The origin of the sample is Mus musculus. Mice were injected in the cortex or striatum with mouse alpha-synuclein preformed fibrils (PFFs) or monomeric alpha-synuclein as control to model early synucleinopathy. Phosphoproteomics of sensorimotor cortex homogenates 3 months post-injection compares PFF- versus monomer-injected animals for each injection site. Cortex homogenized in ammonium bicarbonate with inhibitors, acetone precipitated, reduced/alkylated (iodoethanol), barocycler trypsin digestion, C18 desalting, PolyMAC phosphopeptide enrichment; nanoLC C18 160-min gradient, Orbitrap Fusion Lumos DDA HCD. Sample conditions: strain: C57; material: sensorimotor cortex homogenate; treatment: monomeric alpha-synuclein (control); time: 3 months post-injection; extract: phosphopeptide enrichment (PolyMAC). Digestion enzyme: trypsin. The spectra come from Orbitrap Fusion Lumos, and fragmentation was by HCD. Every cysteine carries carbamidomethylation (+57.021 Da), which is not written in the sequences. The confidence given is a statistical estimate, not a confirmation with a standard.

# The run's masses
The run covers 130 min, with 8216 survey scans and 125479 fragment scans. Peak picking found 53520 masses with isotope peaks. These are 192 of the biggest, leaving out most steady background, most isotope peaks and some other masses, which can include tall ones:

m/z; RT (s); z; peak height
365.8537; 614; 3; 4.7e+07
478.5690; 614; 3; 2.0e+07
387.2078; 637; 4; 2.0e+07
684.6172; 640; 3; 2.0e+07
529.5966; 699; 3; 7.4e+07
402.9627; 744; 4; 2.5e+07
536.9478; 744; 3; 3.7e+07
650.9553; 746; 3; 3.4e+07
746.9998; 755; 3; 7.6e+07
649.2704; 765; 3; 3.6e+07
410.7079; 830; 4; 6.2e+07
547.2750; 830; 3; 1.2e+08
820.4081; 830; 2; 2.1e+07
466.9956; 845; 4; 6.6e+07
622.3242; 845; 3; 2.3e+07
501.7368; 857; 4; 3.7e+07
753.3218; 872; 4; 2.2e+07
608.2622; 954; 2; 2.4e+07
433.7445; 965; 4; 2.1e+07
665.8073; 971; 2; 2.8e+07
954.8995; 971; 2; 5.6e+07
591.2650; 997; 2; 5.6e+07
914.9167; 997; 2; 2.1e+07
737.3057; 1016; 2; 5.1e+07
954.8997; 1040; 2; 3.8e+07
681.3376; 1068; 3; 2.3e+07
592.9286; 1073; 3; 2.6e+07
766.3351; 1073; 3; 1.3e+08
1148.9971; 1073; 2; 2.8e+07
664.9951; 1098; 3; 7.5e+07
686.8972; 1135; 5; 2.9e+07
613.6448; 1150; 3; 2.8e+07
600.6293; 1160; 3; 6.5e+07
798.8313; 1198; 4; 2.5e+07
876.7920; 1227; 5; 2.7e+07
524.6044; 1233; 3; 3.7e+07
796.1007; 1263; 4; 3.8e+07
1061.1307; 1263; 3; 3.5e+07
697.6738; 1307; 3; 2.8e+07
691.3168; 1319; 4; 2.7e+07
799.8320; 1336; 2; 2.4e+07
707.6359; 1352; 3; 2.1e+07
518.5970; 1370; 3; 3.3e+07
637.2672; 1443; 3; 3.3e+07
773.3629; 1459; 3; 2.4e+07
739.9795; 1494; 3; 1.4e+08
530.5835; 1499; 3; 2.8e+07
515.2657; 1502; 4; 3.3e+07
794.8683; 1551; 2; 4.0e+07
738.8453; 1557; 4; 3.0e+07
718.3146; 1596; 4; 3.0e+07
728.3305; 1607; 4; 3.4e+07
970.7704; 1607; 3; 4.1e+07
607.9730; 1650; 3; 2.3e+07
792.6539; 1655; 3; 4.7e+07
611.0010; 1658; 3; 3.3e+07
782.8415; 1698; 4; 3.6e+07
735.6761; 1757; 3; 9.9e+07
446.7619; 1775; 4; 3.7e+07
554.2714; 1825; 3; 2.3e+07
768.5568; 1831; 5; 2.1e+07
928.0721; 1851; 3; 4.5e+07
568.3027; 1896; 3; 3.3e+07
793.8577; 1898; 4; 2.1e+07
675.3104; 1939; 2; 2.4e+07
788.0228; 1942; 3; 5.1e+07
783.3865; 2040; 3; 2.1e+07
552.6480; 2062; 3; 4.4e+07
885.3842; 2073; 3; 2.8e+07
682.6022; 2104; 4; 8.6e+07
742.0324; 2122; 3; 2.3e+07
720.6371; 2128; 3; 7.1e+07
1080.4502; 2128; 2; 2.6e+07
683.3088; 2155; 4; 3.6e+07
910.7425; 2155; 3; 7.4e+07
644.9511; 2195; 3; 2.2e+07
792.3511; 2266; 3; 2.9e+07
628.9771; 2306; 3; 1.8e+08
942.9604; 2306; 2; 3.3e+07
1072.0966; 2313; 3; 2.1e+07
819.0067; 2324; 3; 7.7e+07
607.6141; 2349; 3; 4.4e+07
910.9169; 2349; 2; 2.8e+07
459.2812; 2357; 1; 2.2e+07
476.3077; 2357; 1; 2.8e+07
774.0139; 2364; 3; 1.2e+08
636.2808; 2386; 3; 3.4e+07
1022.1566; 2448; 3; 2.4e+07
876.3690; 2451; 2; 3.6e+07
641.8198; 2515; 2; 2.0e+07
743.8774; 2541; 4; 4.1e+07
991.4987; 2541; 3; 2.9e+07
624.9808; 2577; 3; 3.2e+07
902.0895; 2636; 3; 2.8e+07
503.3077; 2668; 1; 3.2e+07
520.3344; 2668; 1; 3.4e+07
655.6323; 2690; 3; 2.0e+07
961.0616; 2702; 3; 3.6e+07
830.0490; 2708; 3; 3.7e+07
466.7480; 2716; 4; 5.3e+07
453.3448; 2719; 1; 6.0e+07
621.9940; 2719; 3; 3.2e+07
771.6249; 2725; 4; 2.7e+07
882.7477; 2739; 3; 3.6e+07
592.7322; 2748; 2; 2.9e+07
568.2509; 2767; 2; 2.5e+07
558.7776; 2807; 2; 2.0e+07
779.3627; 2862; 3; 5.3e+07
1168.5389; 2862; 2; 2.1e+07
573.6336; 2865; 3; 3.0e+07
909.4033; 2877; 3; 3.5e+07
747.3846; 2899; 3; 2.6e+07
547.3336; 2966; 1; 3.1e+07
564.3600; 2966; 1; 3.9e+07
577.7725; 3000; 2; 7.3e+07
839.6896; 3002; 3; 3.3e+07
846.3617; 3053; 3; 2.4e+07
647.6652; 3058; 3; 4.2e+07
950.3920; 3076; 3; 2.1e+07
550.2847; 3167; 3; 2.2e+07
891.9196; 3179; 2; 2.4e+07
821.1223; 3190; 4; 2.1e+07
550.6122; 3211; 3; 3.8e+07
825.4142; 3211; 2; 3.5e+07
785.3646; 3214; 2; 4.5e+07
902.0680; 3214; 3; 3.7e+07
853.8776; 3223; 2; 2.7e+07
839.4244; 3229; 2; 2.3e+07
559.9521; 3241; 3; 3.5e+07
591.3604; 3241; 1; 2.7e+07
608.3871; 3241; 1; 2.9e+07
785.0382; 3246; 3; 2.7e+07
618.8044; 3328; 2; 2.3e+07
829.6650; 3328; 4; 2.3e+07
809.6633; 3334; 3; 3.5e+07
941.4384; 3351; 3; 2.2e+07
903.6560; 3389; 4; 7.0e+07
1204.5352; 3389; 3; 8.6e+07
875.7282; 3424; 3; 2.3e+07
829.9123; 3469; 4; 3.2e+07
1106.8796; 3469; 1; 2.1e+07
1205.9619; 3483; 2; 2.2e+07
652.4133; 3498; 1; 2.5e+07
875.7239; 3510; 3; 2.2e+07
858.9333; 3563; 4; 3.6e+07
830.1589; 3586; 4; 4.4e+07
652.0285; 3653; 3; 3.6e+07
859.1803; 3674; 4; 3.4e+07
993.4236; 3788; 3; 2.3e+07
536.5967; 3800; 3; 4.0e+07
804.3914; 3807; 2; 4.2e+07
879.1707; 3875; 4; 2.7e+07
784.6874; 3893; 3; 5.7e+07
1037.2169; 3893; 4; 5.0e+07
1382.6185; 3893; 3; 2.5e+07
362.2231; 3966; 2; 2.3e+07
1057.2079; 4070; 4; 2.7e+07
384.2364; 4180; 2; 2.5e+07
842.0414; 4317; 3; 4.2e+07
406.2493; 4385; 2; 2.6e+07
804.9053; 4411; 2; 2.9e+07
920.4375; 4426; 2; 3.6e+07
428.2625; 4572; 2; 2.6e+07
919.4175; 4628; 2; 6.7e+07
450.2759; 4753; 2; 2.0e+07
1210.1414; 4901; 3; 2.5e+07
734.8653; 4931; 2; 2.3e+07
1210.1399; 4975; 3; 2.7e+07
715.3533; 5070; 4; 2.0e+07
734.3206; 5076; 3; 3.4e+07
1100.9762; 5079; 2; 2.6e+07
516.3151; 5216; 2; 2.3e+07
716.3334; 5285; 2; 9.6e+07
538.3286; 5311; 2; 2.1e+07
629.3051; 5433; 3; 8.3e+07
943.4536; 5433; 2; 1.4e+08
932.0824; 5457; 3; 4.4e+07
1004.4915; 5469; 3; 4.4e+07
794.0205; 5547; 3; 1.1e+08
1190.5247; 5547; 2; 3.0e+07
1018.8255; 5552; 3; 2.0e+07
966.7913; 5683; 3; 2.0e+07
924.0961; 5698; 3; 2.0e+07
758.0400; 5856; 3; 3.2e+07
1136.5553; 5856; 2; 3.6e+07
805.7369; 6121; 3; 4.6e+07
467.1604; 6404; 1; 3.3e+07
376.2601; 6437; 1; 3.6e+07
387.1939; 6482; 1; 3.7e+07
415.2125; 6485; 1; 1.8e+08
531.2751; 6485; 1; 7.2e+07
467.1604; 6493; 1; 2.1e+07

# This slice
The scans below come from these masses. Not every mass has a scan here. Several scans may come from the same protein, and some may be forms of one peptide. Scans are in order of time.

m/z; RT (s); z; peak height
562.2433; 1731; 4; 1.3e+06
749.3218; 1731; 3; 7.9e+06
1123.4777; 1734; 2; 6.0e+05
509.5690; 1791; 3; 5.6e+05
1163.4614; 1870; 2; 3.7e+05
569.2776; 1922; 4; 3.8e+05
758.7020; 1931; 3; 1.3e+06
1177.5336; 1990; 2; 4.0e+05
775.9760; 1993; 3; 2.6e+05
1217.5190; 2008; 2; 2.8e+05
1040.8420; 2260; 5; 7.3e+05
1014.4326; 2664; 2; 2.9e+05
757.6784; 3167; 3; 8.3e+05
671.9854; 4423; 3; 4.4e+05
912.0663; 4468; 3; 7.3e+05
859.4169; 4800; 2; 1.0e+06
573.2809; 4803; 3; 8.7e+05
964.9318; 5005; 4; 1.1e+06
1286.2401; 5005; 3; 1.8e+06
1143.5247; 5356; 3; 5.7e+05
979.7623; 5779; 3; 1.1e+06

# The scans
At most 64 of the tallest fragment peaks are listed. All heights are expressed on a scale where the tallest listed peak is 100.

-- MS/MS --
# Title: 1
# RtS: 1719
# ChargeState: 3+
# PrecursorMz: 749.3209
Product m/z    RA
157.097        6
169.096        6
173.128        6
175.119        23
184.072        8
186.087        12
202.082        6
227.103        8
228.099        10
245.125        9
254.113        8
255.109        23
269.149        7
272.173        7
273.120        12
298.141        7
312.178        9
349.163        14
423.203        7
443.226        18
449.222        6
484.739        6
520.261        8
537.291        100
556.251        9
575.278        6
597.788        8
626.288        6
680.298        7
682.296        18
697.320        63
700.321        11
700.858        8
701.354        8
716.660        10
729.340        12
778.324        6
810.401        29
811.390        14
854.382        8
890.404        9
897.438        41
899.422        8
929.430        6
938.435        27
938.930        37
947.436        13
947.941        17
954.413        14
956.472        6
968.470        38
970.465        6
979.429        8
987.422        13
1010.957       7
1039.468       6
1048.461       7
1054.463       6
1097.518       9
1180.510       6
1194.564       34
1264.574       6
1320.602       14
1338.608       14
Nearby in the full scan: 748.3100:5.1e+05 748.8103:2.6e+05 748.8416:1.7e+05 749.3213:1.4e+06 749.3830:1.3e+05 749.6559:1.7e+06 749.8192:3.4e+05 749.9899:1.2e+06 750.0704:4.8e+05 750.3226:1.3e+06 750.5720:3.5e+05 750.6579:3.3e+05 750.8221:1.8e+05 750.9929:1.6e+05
First choice: AGGSPASYHGS(ph)PEASLCPQHR
Est. probability: 99%
Ion assignments: y4 537.291 | y5 697.320 | y7 897.438 | y8 968.470 | y17-H3PO4^2+ isotope 938.930 | y10 1194.564 | y6 810.401 | y17-H3PO4^2+ 938.435 | y1 175.119 | b4-H2O 255.109 | y12-H3PO4 1320.602 | y5^2+ 349.163 | b11-H3PO4 954.413 | y17^2+ 987.422 | b4 273.120 | y13-H3PO4^2+ 729.340 | b3 186.087 | p-H3PO4^3+ 716.660 | y2 312.178 | internal PASYH 556.251 | y9 1097.518 | a4 245.125 | y10^2+ 597.788 | y4-NH3 520.261 | y15-H3PO4^2+ 854.382 | internal GGS-H2O 184.072 | internal PE 227.103 | y5-NH3 680.298 | internal PEA 298.141 | y4^2+ 269.149 | b6-H2O 423.203 | b13-H3PO4 1180.510 | y13^2+ 778.324 | y8^2+ 484.739 | internal PA 169.096 | internal GGS 202.082 | y7^2+ 449.222

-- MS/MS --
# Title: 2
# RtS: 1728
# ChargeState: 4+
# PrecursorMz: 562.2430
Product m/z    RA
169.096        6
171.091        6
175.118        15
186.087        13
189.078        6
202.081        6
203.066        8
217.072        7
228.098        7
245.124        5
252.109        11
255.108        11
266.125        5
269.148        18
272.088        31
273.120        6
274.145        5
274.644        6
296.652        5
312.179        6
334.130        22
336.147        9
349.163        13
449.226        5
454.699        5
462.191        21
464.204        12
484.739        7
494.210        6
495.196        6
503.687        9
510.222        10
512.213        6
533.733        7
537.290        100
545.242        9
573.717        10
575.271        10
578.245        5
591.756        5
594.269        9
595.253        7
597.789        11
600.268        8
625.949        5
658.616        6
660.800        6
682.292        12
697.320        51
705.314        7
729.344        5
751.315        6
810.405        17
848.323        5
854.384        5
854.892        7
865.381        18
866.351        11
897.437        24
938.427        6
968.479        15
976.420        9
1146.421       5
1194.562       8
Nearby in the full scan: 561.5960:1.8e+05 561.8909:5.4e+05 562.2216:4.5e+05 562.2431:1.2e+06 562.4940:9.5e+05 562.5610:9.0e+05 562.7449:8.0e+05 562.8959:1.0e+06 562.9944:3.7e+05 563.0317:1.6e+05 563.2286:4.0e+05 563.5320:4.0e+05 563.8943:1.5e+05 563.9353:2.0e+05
Same neutral mass as scan 1, in a different charge state and at about the same time. Shared peaks include that scan's y5^2+, y6, y7, y7^2+, y8, y8^2+, y10 and y10^2+.
First choice: AGGSPASYHGS(ph)PEASLCPQHR
Est. probability: 95%
Ion assignments: y4 537.290 | y5 697.320 | y7 897.437 | y4^2+ 269.148 | y6 810.405 | y1 175.118 | y8 968.479 | b3 186.087 | y5^2+ 349.163 | y10^2+ 597.789 | b4-H2O 255.108 | y10 1194.562 | y15-H3PO4^2+ isotope 854.892 | y8^2+ 484.739 | internal PA 169.096 | internal GGS 202.081 | y2 312.179 | b4 273.120 | y17-H3PO4^2+ 938.427 | y17^3+ 658.616 | y7^2+ 449.226 | a4 245.124 | internal QH 266.125 | y13-H3PO4^2+ 729.344 | y15-H3PO4^2+ 854.384

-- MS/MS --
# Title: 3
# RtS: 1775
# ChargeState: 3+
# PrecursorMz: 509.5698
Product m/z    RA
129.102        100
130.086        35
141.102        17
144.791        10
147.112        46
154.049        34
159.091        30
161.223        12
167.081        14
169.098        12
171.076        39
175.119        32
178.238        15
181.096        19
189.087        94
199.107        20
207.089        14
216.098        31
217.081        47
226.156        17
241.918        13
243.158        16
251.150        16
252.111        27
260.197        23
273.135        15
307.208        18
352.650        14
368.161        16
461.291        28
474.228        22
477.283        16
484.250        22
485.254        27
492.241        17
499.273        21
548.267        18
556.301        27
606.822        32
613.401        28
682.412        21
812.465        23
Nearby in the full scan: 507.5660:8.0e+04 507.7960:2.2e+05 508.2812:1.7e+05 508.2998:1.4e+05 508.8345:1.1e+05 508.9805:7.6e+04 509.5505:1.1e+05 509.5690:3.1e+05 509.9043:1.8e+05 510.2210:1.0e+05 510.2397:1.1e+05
First choice: SETNWES(ph)PKQIK
Est. probability: 99%
Ion assignments: y1-H2O 129.102 | a2 189.087 | b2 217.081 | y1 147.112 | y1-NH3 130.086 | y10-H3PO4^2+ 606.822 | internal TN 216.098 | W immonium 159.091 | y5 613.401 | y9-H3PO4^2+ 556.301 | y2 260.197 | y8-H3PO4^2+ 499.273 | y8^2+ 548.267 | y5^2+ 307.208 | internal PK 226.156

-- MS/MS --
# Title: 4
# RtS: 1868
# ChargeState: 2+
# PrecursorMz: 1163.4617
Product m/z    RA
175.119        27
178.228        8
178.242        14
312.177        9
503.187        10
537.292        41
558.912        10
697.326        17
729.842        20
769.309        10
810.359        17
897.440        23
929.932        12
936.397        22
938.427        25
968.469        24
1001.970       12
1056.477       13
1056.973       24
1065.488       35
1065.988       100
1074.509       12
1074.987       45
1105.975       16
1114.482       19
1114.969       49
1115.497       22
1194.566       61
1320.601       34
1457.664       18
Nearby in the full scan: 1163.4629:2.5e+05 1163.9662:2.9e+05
Compared with scan 2, this peptide measures about 79.97 Da heavier. Recurring here: scan 2's y1, y2, y4, y5, y7, y8 and y10.
First choice: AGGS(ph)PASYHGS(ph)PEASLCPQHR
Est. probability: 95%
Ion assignments: y10 1194.566 | y4 537.292 | y12-H3PO4 1320.601 | y1 175.119 | y17-H3PO4^2+ 938.427 | y8 968.469 | y7 897.440 | p-H3PO4^2+ 1114.482 | y13-H3PO4 1457.664 | b9-H3PO4 810.359 | y5 697.326 | y13-H2O^2+ 769.309 | y2 312.177

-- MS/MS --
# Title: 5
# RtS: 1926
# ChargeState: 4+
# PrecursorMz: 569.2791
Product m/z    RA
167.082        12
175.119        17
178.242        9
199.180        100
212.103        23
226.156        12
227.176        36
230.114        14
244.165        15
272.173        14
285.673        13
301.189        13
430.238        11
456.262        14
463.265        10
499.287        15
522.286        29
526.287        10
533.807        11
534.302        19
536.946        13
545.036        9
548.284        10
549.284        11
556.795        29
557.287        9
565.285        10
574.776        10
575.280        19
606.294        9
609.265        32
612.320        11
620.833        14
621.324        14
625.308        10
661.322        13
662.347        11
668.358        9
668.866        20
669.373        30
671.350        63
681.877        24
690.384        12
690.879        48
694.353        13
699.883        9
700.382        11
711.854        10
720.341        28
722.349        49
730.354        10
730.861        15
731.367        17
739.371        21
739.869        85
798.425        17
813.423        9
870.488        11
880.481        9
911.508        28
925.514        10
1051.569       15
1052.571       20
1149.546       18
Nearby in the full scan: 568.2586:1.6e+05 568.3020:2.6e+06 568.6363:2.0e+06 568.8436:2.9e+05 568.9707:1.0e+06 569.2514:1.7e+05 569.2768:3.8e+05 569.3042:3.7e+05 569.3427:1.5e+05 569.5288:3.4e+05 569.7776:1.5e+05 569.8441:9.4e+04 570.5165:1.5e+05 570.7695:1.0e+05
First choice: VDHGAEIITQS(ph)PSRSSVASPR
Est. probability: 85%
Ion assignments: y13-H3PO4^2+ 671.350 | b7 722.349 | b6 609.265 | y11-H3PO4^2+ 556.795 | y10^2+ 522.286 | y13^2+ 720.341 | y1 175.119 | y12-H3PO4^2+ 620.833 | y2 272.173 | a7 694.353 | y4 430.238

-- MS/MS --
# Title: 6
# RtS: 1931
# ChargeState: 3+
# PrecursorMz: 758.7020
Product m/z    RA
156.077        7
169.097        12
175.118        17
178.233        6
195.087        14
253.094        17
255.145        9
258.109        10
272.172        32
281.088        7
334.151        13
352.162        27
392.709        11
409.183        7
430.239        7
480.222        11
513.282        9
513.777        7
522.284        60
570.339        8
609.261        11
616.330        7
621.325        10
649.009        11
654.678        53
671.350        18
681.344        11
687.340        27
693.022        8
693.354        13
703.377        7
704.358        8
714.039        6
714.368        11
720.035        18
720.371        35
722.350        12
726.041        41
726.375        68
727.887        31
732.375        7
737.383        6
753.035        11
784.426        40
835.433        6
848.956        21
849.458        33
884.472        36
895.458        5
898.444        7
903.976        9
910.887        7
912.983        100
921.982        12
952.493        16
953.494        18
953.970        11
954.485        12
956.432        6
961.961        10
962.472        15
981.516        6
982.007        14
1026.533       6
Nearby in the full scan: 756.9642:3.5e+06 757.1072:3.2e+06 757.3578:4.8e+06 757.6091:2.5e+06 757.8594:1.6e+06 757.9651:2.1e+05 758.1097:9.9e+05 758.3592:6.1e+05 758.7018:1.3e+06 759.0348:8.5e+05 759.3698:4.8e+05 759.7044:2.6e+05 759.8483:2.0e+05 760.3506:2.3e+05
The same neutral mass as scan 5, in a different charge state and at about the same time. Recurring here: that scan's b6, b7, y1, y2, y4 and y10^2+.
First choice: VDHGAEIITQS(ph)PSRSSVASPR
Est. probability: 85%
Also possible: VDHGAEIIT(ph)QSPSRSSVASPR (15%)
Localization is not certain.
Ion assignments under the best match: y18-H3PO4^2+ 912.983 | p-H3PO4^3+ isotope 726.375 | y10^2+ 522.284 | p-H3PO4^3+ 726.041 | y15-H3PO4^2+ 784.426 | y17-H3PO4^2+ 884.472 | y16-H3PO4^2+ isotope 849.458 | y2 272.172 | y14-H3PO4^2+ 727.887 | b3 352.162 | y19^3+ 687.340 | y16-H3PO4^2+ 848.956 | y13-H3PO4^2+ 671.350 | internal DH 253.094 | y1 175.118 | internal HG 195.087 | b3-H2O 334.151 | b7 722.350 | p-NH3^3+ 753.035 | b5 480.222 | b6 609.261 | y18^2+ 961.961 | internal GAE 258.109 | y2-NH3 255.145 | y10-H2O^2+ 513.282 | y7 703.377 | b4 409.183 | y4 430.239 | y10-NH3^2+ 513.777 | y6 616.330 | b8 835.433 | y10-NH3 1026.533 | b14-H3PO4^2+ 737.383 | y19-H3PO4^2+ 981.516

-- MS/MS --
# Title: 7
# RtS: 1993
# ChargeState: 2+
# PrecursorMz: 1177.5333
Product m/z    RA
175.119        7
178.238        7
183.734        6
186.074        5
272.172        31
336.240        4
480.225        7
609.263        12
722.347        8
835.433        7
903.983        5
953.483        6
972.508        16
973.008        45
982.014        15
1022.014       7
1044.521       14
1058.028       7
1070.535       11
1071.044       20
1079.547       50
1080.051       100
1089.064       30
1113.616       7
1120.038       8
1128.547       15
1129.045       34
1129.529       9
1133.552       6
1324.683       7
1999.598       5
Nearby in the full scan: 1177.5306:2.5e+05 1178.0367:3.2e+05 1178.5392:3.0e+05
First choice: VDHGAEIITQS(ph)PSRSSVAS(ph)PR
Est. probability: 35%
Also possible: VDHGAEIITQSPS(ph)RSSVAS(ph)PR (10%); VDHGAEIITQSPSRSS(ph)VAS(ph)PR (10%); VDHGAEIITQSPSRS(ph)SVAS(ph)PR (10%)
Localization is not certain.
Ion assignments under the best match: p-H3PO4^2+ isotope 1129.045 | y2 272.172 | p-H3PO4^2+ 1128.547 | b6 609.263 | b7 722.347 | y1 175.119 | b5 480.225 | b8 835.433 | b11-H3PO4 1133.552

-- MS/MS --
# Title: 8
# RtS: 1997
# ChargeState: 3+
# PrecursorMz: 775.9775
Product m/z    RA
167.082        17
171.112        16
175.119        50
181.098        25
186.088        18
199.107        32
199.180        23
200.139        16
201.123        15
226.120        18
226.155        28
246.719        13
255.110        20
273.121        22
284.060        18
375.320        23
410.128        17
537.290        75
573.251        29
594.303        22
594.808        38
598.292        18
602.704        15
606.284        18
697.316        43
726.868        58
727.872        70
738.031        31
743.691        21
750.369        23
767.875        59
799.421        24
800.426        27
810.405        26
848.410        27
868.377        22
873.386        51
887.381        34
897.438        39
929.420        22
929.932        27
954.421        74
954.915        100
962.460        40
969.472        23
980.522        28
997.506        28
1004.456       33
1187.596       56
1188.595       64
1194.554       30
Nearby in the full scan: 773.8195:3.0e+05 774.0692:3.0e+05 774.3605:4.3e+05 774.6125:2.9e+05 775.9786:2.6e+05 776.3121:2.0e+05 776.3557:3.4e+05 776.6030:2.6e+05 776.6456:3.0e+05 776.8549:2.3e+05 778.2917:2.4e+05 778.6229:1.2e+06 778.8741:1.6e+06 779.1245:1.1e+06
First choice: AGGSPAS(ph)YHGS(ph)PEASLCPQHR
Est. probability: 25%
Also possible: AGGSPASY(ph)HGS(ph)PEASLCPQHR (20%); AGGS(ph)PASYHGS(ph)PEASLCPQHR (15%); AGGSPAS(ph)Y(ph)HGSPEASLCPQHR (10%)
Localization is not certain.
Ion assignments under the best match: y4 537.290 | y1 175.119 | y5 697.316 | y7 897.438 | y10 1194.554 | y6 810.405 | b4 273.121 | b4-H2O 255.110 | b3 186.088

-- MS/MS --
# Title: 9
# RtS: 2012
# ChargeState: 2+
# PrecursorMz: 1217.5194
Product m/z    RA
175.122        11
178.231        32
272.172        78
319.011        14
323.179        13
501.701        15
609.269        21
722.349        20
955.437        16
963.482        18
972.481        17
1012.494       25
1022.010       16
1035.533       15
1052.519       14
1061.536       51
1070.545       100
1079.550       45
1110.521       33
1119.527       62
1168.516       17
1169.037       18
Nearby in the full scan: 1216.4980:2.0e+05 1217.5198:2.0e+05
First choice: VDHGAEIITQS(ph)PSRSS(ph)VAS(ph)PR
Est. probability: 10%
Also possible: VDHGAEIITQS(ph)PSRS(ph)SVAS(ph)PR (10%); VDHGAEIITQS(ph)PS(ph)RSSVAS(ph)PR (10%); VDHGAEIIT(ph)QS(ph)PSRSSVAS(ph)PR (5%)
Localization is not certain.
Ion assignments under the best match: y2 272.172 | b6 609.269 | b7 722.349 | p-H3PO4^2+ 1168.516 | y1 175.122

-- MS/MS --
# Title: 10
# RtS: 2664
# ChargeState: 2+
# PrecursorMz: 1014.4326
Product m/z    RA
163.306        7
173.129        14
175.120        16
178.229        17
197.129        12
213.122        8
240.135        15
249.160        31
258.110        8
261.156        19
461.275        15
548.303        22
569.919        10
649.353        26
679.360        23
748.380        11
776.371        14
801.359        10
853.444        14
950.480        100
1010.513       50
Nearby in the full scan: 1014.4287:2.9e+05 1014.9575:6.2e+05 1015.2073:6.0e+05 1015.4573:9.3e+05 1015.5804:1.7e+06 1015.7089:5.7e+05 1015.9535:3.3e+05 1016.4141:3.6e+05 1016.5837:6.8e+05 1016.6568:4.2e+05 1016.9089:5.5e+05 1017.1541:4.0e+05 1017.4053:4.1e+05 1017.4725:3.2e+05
First choice: YLQDDTS(ph)DPTYTSSLGGK
Est. probability: 40%
Also possible: YLQDDT(ph)SDPTYTSSLGGK (35%); Y(ph)LQDDTSDPTYTSSLGGK (15%)
Localization is not certain.
Ion assignments under the best match: y10 1010.513 | a2 249.160 | y7 649.353 | y6 548.303 | y3 261.156 | y5 461.275

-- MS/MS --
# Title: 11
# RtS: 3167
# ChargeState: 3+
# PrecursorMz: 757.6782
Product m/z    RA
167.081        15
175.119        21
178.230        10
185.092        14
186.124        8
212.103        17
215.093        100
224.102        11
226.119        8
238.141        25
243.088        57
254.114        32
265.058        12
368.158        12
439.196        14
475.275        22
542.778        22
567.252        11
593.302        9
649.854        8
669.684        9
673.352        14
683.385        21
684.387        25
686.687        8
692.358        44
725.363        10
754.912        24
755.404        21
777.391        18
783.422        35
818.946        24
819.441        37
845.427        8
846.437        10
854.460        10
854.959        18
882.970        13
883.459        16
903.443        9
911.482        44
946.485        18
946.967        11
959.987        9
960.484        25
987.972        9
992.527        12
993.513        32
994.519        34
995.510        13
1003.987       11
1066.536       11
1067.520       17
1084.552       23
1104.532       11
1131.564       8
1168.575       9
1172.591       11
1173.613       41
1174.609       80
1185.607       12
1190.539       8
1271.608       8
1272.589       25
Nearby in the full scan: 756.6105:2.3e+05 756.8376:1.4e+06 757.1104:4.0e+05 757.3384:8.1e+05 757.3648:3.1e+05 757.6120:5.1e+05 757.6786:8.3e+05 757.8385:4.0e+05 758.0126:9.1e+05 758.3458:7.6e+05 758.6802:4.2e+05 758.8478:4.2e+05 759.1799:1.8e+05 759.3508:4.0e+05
First choice: S(ph)PSGGAAGPLLTPS(ph)QSLDGSRR
Est. probability: 55%
Also possible: S(ph)PSGGAAGPLLTPSQS(ph)LDGSRR (40%)
Localization is not certain.
Ion assignments under the best match: y19-H3PO4^2+ 911.482 | y16-H3PO4^2+ isotope 819.441 | y15-H3PO4^2+ 783.422 | b3-H3PO4 254.114 | y4^2+ 238.141 | y16-H3PO4^2+ 818.946 | y14-H3PO4^2+ 754.912 | y10-H3PO4 1084.552 | y4 475.275 | y10-H3PO4^2+ 542.778 | y1 175.119 | b10-H3PO4 777.391 | y17-H3PO4^2+ isotope 854.959 | b2-H3PO4 167.081 | b6-H3PO4 439.196 | y18-H3PO4^2+ 882.970 | b2 265.058 | y11-H3PO4 1185.607 | b5-H3PO4 368.158 | b8-H3PO4 567.252 | y20^2+ 1003.987 | y17-H3PO4^2+ 854.460 | y11-H3PO4^2+ 593.302 | y17^2+ 903.443 | internal AGP 226.119

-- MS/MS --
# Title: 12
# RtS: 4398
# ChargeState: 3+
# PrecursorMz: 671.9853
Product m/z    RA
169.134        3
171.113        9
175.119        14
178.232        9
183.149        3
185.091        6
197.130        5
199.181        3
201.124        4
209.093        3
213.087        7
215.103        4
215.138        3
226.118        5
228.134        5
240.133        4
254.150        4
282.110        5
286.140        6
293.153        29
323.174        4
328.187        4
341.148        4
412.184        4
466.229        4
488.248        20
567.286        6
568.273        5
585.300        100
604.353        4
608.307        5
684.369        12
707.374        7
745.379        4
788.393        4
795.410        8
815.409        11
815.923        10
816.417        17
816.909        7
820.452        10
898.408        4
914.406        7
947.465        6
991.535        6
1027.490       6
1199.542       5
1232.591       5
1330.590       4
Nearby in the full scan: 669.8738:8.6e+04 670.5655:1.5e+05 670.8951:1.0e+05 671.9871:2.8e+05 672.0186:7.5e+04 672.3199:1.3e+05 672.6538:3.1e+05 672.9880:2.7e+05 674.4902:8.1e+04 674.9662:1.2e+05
First choice: GIDPPQVLS(ph)PDMVPPSER
Est. probability: 99%
Ion assignments: y5 585.300 | y5^2+ 293.153 | y4 488.248 | y15-H3PO4^2+ isotope 816.417 | y1 175.119 | y6 684.369 | y7 815.409 | b8 820.452 | y15-H3PO4^2+ 815.923 | b2 171.113 | internal DP 213.087 | b7 707.374 | y5-H2O 567.286 | y9 1027.490 | b3 286.140 | internal PS 185.091 | b6 608.307 | b12-H3PO4 1232.591 | internal QV 228.134 | internal VP 197.130 | internal PQ 226.118 | b11 1199.542 | y5-NH3 568.273 | internal PPQ 323.174 | b12 1330.590 | internal VP-CO 169.134

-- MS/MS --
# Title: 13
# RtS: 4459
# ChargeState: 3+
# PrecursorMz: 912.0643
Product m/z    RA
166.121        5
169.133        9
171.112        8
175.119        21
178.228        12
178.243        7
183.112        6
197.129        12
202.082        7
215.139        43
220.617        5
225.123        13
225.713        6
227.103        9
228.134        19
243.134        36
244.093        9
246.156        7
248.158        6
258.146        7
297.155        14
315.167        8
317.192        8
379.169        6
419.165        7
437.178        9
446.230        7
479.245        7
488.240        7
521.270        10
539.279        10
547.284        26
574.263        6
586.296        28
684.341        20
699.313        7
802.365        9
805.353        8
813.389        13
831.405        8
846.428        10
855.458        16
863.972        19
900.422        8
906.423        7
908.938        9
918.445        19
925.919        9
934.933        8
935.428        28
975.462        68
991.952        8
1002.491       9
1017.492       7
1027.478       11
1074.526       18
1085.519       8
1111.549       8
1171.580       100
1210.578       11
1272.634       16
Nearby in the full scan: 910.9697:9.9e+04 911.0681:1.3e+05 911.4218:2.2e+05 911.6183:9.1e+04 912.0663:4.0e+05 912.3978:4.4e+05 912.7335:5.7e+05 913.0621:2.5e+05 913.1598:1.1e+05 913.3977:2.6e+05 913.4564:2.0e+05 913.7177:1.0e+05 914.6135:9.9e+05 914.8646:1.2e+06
First choice: ELLNS(ph)LGGES(ph)SGGTTPVGSFHTEAAR
Est. probability: 35%
Also possible: ELLNS(ph)LGGESS(ph)GGTTPVGSFHTEAAR (35%); ELLNSLGGES(ph)S(ph)GGTTPVGSFHTEAAR (15%); ELLNS(ph)LGGESSGGT(ph)TPVGSFHTEAAR (5%)
Localization is not certain.
Ion assignments under the best match: y11 1171.580 | y9 975.462 | a2 215.139 | b2 243.134 | y11^2+ 586.296 | y5 547.284 | y1 175.119 | y6 684.341 | internal LN 228.134 | y8 918.445 | y10 1074.526 | y12 1272.634 | y7-H2O 813.389 | b2-H2O 225.123 | internal PV 197.129 | b5-H3PO4 539.279 | internal PV-CO 169.133 | internal GGE 244.093 | y7 831.405 | internal LG 171.112 | y8-H2O 900.422 | y3 317.192 | y4 446.230 | internal SGG 202.082 | y2 246.156 | y9^2+ 488.240

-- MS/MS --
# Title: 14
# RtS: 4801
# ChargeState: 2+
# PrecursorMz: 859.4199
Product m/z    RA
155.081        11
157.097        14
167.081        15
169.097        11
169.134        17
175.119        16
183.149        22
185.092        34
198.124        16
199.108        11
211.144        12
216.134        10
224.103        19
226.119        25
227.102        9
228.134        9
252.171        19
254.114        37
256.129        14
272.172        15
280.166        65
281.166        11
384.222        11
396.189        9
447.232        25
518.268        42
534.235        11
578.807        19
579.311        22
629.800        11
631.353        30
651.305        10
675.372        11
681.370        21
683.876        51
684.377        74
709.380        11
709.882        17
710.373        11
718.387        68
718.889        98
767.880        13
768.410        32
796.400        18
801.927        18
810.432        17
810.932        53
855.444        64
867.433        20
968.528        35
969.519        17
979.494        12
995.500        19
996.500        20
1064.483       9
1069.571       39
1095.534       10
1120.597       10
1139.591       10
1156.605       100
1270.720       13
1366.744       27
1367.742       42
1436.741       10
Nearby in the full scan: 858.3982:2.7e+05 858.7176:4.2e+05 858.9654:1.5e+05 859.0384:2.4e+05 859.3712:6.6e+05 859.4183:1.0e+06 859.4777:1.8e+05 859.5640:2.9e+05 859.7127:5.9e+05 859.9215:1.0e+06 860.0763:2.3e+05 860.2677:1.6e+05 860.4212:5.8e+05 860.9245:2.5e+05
First choice: SPS(ph)PISTLSHLAGSAGR
Est. probability: 98%
Ion assignments: y12 1156.605 | y15-H3PO4^2+ isotope 718.889 | y14^2+ isotope 684.377 | y15-H3PO4^2+ 718.387 | y9 855.444 | y14^2+ 683.876 | y6 518.268 | y14 isotope 1367.742 | y11 1069.571 | b3-H3PO4 254.114 | y10 968.528 | b2 185.092 | y8 768.410 | y7 631.353 | y14 1366.744 | y5 447.232 | internal PI-CO 183.149 | y12^2+ isotope 579.311 | y12^2+ 578.807 | p-H3PO4^2+ 810.432 | y1 175.119 | b2-H2O 167.081 | a2 157.097 | internal PI 211.144 | y12-NH3 1139.591

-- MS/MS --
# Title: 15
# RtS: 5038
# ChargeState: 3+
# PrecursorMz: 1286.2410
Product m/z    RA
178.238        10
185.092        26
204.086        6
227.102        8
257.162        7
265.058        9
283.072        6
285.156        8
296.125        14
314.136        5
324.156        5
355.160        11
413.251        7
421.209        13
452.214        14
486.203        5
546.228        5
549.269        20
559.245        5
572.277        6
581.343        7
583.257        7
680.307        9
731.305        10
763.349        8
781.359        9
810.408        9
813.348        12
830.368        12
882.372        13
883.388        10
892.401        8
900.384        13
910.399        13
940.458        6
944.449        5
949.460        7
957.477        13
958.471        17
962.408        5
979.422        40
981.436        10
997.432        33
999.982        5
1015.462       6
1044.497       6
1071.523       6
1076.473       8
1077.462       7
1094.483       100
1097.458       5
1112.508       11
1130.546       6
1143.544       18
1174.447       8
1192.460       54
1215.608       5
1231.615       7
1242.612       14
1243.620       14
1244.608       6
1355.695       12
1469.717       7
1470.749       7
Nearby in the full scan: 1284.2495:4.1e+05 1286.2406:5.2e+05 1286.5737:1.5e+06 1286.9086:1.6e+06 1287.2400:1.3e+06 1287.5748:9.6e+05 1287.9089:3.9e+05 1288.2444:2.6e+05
First choice: VGGAKPAGGDFGEVLNSTANATSTMTTEPPPEQMTES(ph)P
Est. probability: 90%
Ion assignments: y10-H3PO4 1094.483 | y10 1192.460 | y9-H3PO4 997.432 | y2-H3PO4 185.092 | internal PPPEQ 549.269 | b13 1143.544 | b14 isotope 1243.620 | internal PPEQ 452.214 | b14 1242.612 | internal EPPP 421.209 | b11 957.477 | y8-H3PO4 900.384 | b15 1355.695 | internal PEQ 355.160 | internal PPPEQM 680.307 | b10 810.408 | y2-H2O 265.058 | b4 285.156 | y10-H2O 1174.447 | internal EP 227.102 | internal PPEQM 583.257 | b5 413.251 | a4 257.162 | b7 581.343 | y2 283.072 | b11-NH3 940.458 | b13^2+ 572.277 | y5-H3PO4 546.228 | y3-H3PO4 314.136 | internal PEQM 486.203 | internal EPP 324.156

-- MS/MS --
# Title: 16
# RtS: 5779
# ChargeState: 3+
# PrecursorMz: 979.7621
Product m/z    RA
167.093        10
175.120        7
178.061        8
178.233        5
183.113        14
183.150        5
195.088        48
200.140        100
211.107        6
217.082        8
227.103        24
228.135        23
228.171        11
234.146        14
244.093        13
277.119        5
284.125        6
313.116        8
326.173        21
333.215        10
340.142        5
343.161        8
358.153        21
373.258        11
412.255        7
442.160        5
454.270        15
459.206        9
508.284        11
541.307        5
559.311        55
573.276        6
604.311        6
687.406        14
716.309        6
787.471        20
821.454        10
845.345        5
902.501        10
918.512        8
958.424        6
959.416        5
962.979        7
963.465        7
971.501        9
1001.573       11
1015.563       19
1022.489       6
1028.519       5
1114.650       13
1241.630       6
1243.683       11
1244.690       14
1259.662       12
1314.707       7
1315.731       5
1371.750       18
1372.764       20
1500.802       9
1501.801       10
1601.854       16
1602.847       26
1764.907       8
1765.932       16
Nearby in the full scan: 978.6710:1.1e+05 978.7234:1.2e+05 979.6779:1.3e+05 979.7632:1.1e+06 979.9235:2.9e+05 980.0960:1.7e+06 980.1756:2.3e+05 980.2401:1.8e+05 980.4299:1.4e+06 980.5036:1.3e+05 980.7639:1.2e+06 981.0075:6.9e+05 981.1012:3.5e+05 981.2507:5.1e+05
First choice: NIDQSEFEGFS(ph)FVNS(ph)EFLKPEVKS
Est. probability: 50%
Also possible: NIDQS(ph)EFEGFSFVNS(ph)EFLKPEVKS (35%)
Localization is not certain.
Ion assignments under the best match: a2 200.140 | y5 559.311 | b2 228.135 | internal PEV 326.173 | internal KPEV 454.270 | y2 234.146 | y6 687.406 | y11-H3PO4 1259.662 | y3 333.215 | b3 343.161 | b2-NH3 211.107 | y5-H2O 541.307
Probably co-isolated: GHYTEGAELVDSVLDVVR (2+, m/z 980.00): y1 175.120 | b2 195.088 | b3 358.153 | y3 373.258 | y7 787.471 | b8 845.345 | y8 902.501 | b9 958.424 | y10 1114.650 | y13 1371.750 | y14 1500.802 | y15 1601.854 | y16 1764.907

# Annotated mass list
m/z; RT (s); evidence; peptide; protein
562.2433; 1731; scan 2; AGGSPASYHGS(ph)PEASLCPQHR; Epn2
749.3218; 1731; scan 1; AGGSPASYHGS(ph)PEASLCPQHR; Epn2
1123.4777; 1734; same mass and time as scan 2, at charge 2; AGGSPASYHGS(ph)PEASLCPQHR; Epn2
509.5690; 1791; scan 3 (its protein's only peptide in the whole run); SETNWES(ph)PKQIK; Mtdh (rests on one peptide)
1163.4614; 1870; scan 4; AGGS(ph)PASYHGS(ph)PEASLCPQHR; Epn2
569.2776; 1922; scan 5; VDHGAEIITQS(ph)PSRSSVASPR; Map2
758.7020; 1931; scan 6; VDHGAEIITQS(ph)PSRSSVASPR (site uncertain); Map2
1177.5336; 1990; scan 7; VDHGAEIITQS(ph)PSRSSVAS(ph)PR (only a guess); Map2, if the peptide is right
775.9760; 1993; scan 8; AGGSPAS(ph)YHGS(ph)PEASLCPQHR (only a guess); Epn2, if the peptide is right
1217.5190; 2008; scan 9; VDHGAEIITQS(ph)PSRSS(ph)VAS(ph)PR (only a guess); Map2, if the peptide is right
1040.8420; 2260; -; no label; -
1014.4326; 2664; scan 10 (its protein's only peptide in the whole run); YLQDDTS(ph)DPTYTSSLGGK (site uncertain); Ephb1 (rests on one peptide)
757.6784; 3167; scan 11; S(ph)PSGGAAGPLLTPS(ph)QSLDGSRR (site uncertain); Kctd12
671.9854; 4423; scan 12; GIDPPQVLS(ph)PDMVPPSER; Eps15l1
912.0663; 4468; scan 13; ELLNS(ph)LGGES(ph)SGGTTPVGSFHTEAAR (site uncertain); Arhgef11
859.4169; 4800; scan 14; SPS(ph)PISTLSHLAGSAGR; Grm5
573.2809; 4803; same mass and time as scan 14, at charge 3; SPS(ph)PISTLSHLAGSAGR; Grm5
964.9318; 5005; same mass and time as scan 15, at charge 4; VGGAKPAGGDFGEVLNSTANATSTMTTEPPPEQMTES(ph)P; Tpd52 (or a close relative)
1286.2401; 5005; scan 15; VGGAKPAGGDFGEVLNSTANATSTMTTEPPPEQMTES(ph)P; Tpd52 (or a close relative)
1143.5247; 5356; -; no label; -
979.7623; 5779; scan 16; NIDQSEFEGFS(ph)FVNS(ph)EFLKPEVKS (site uncertain); Prkcb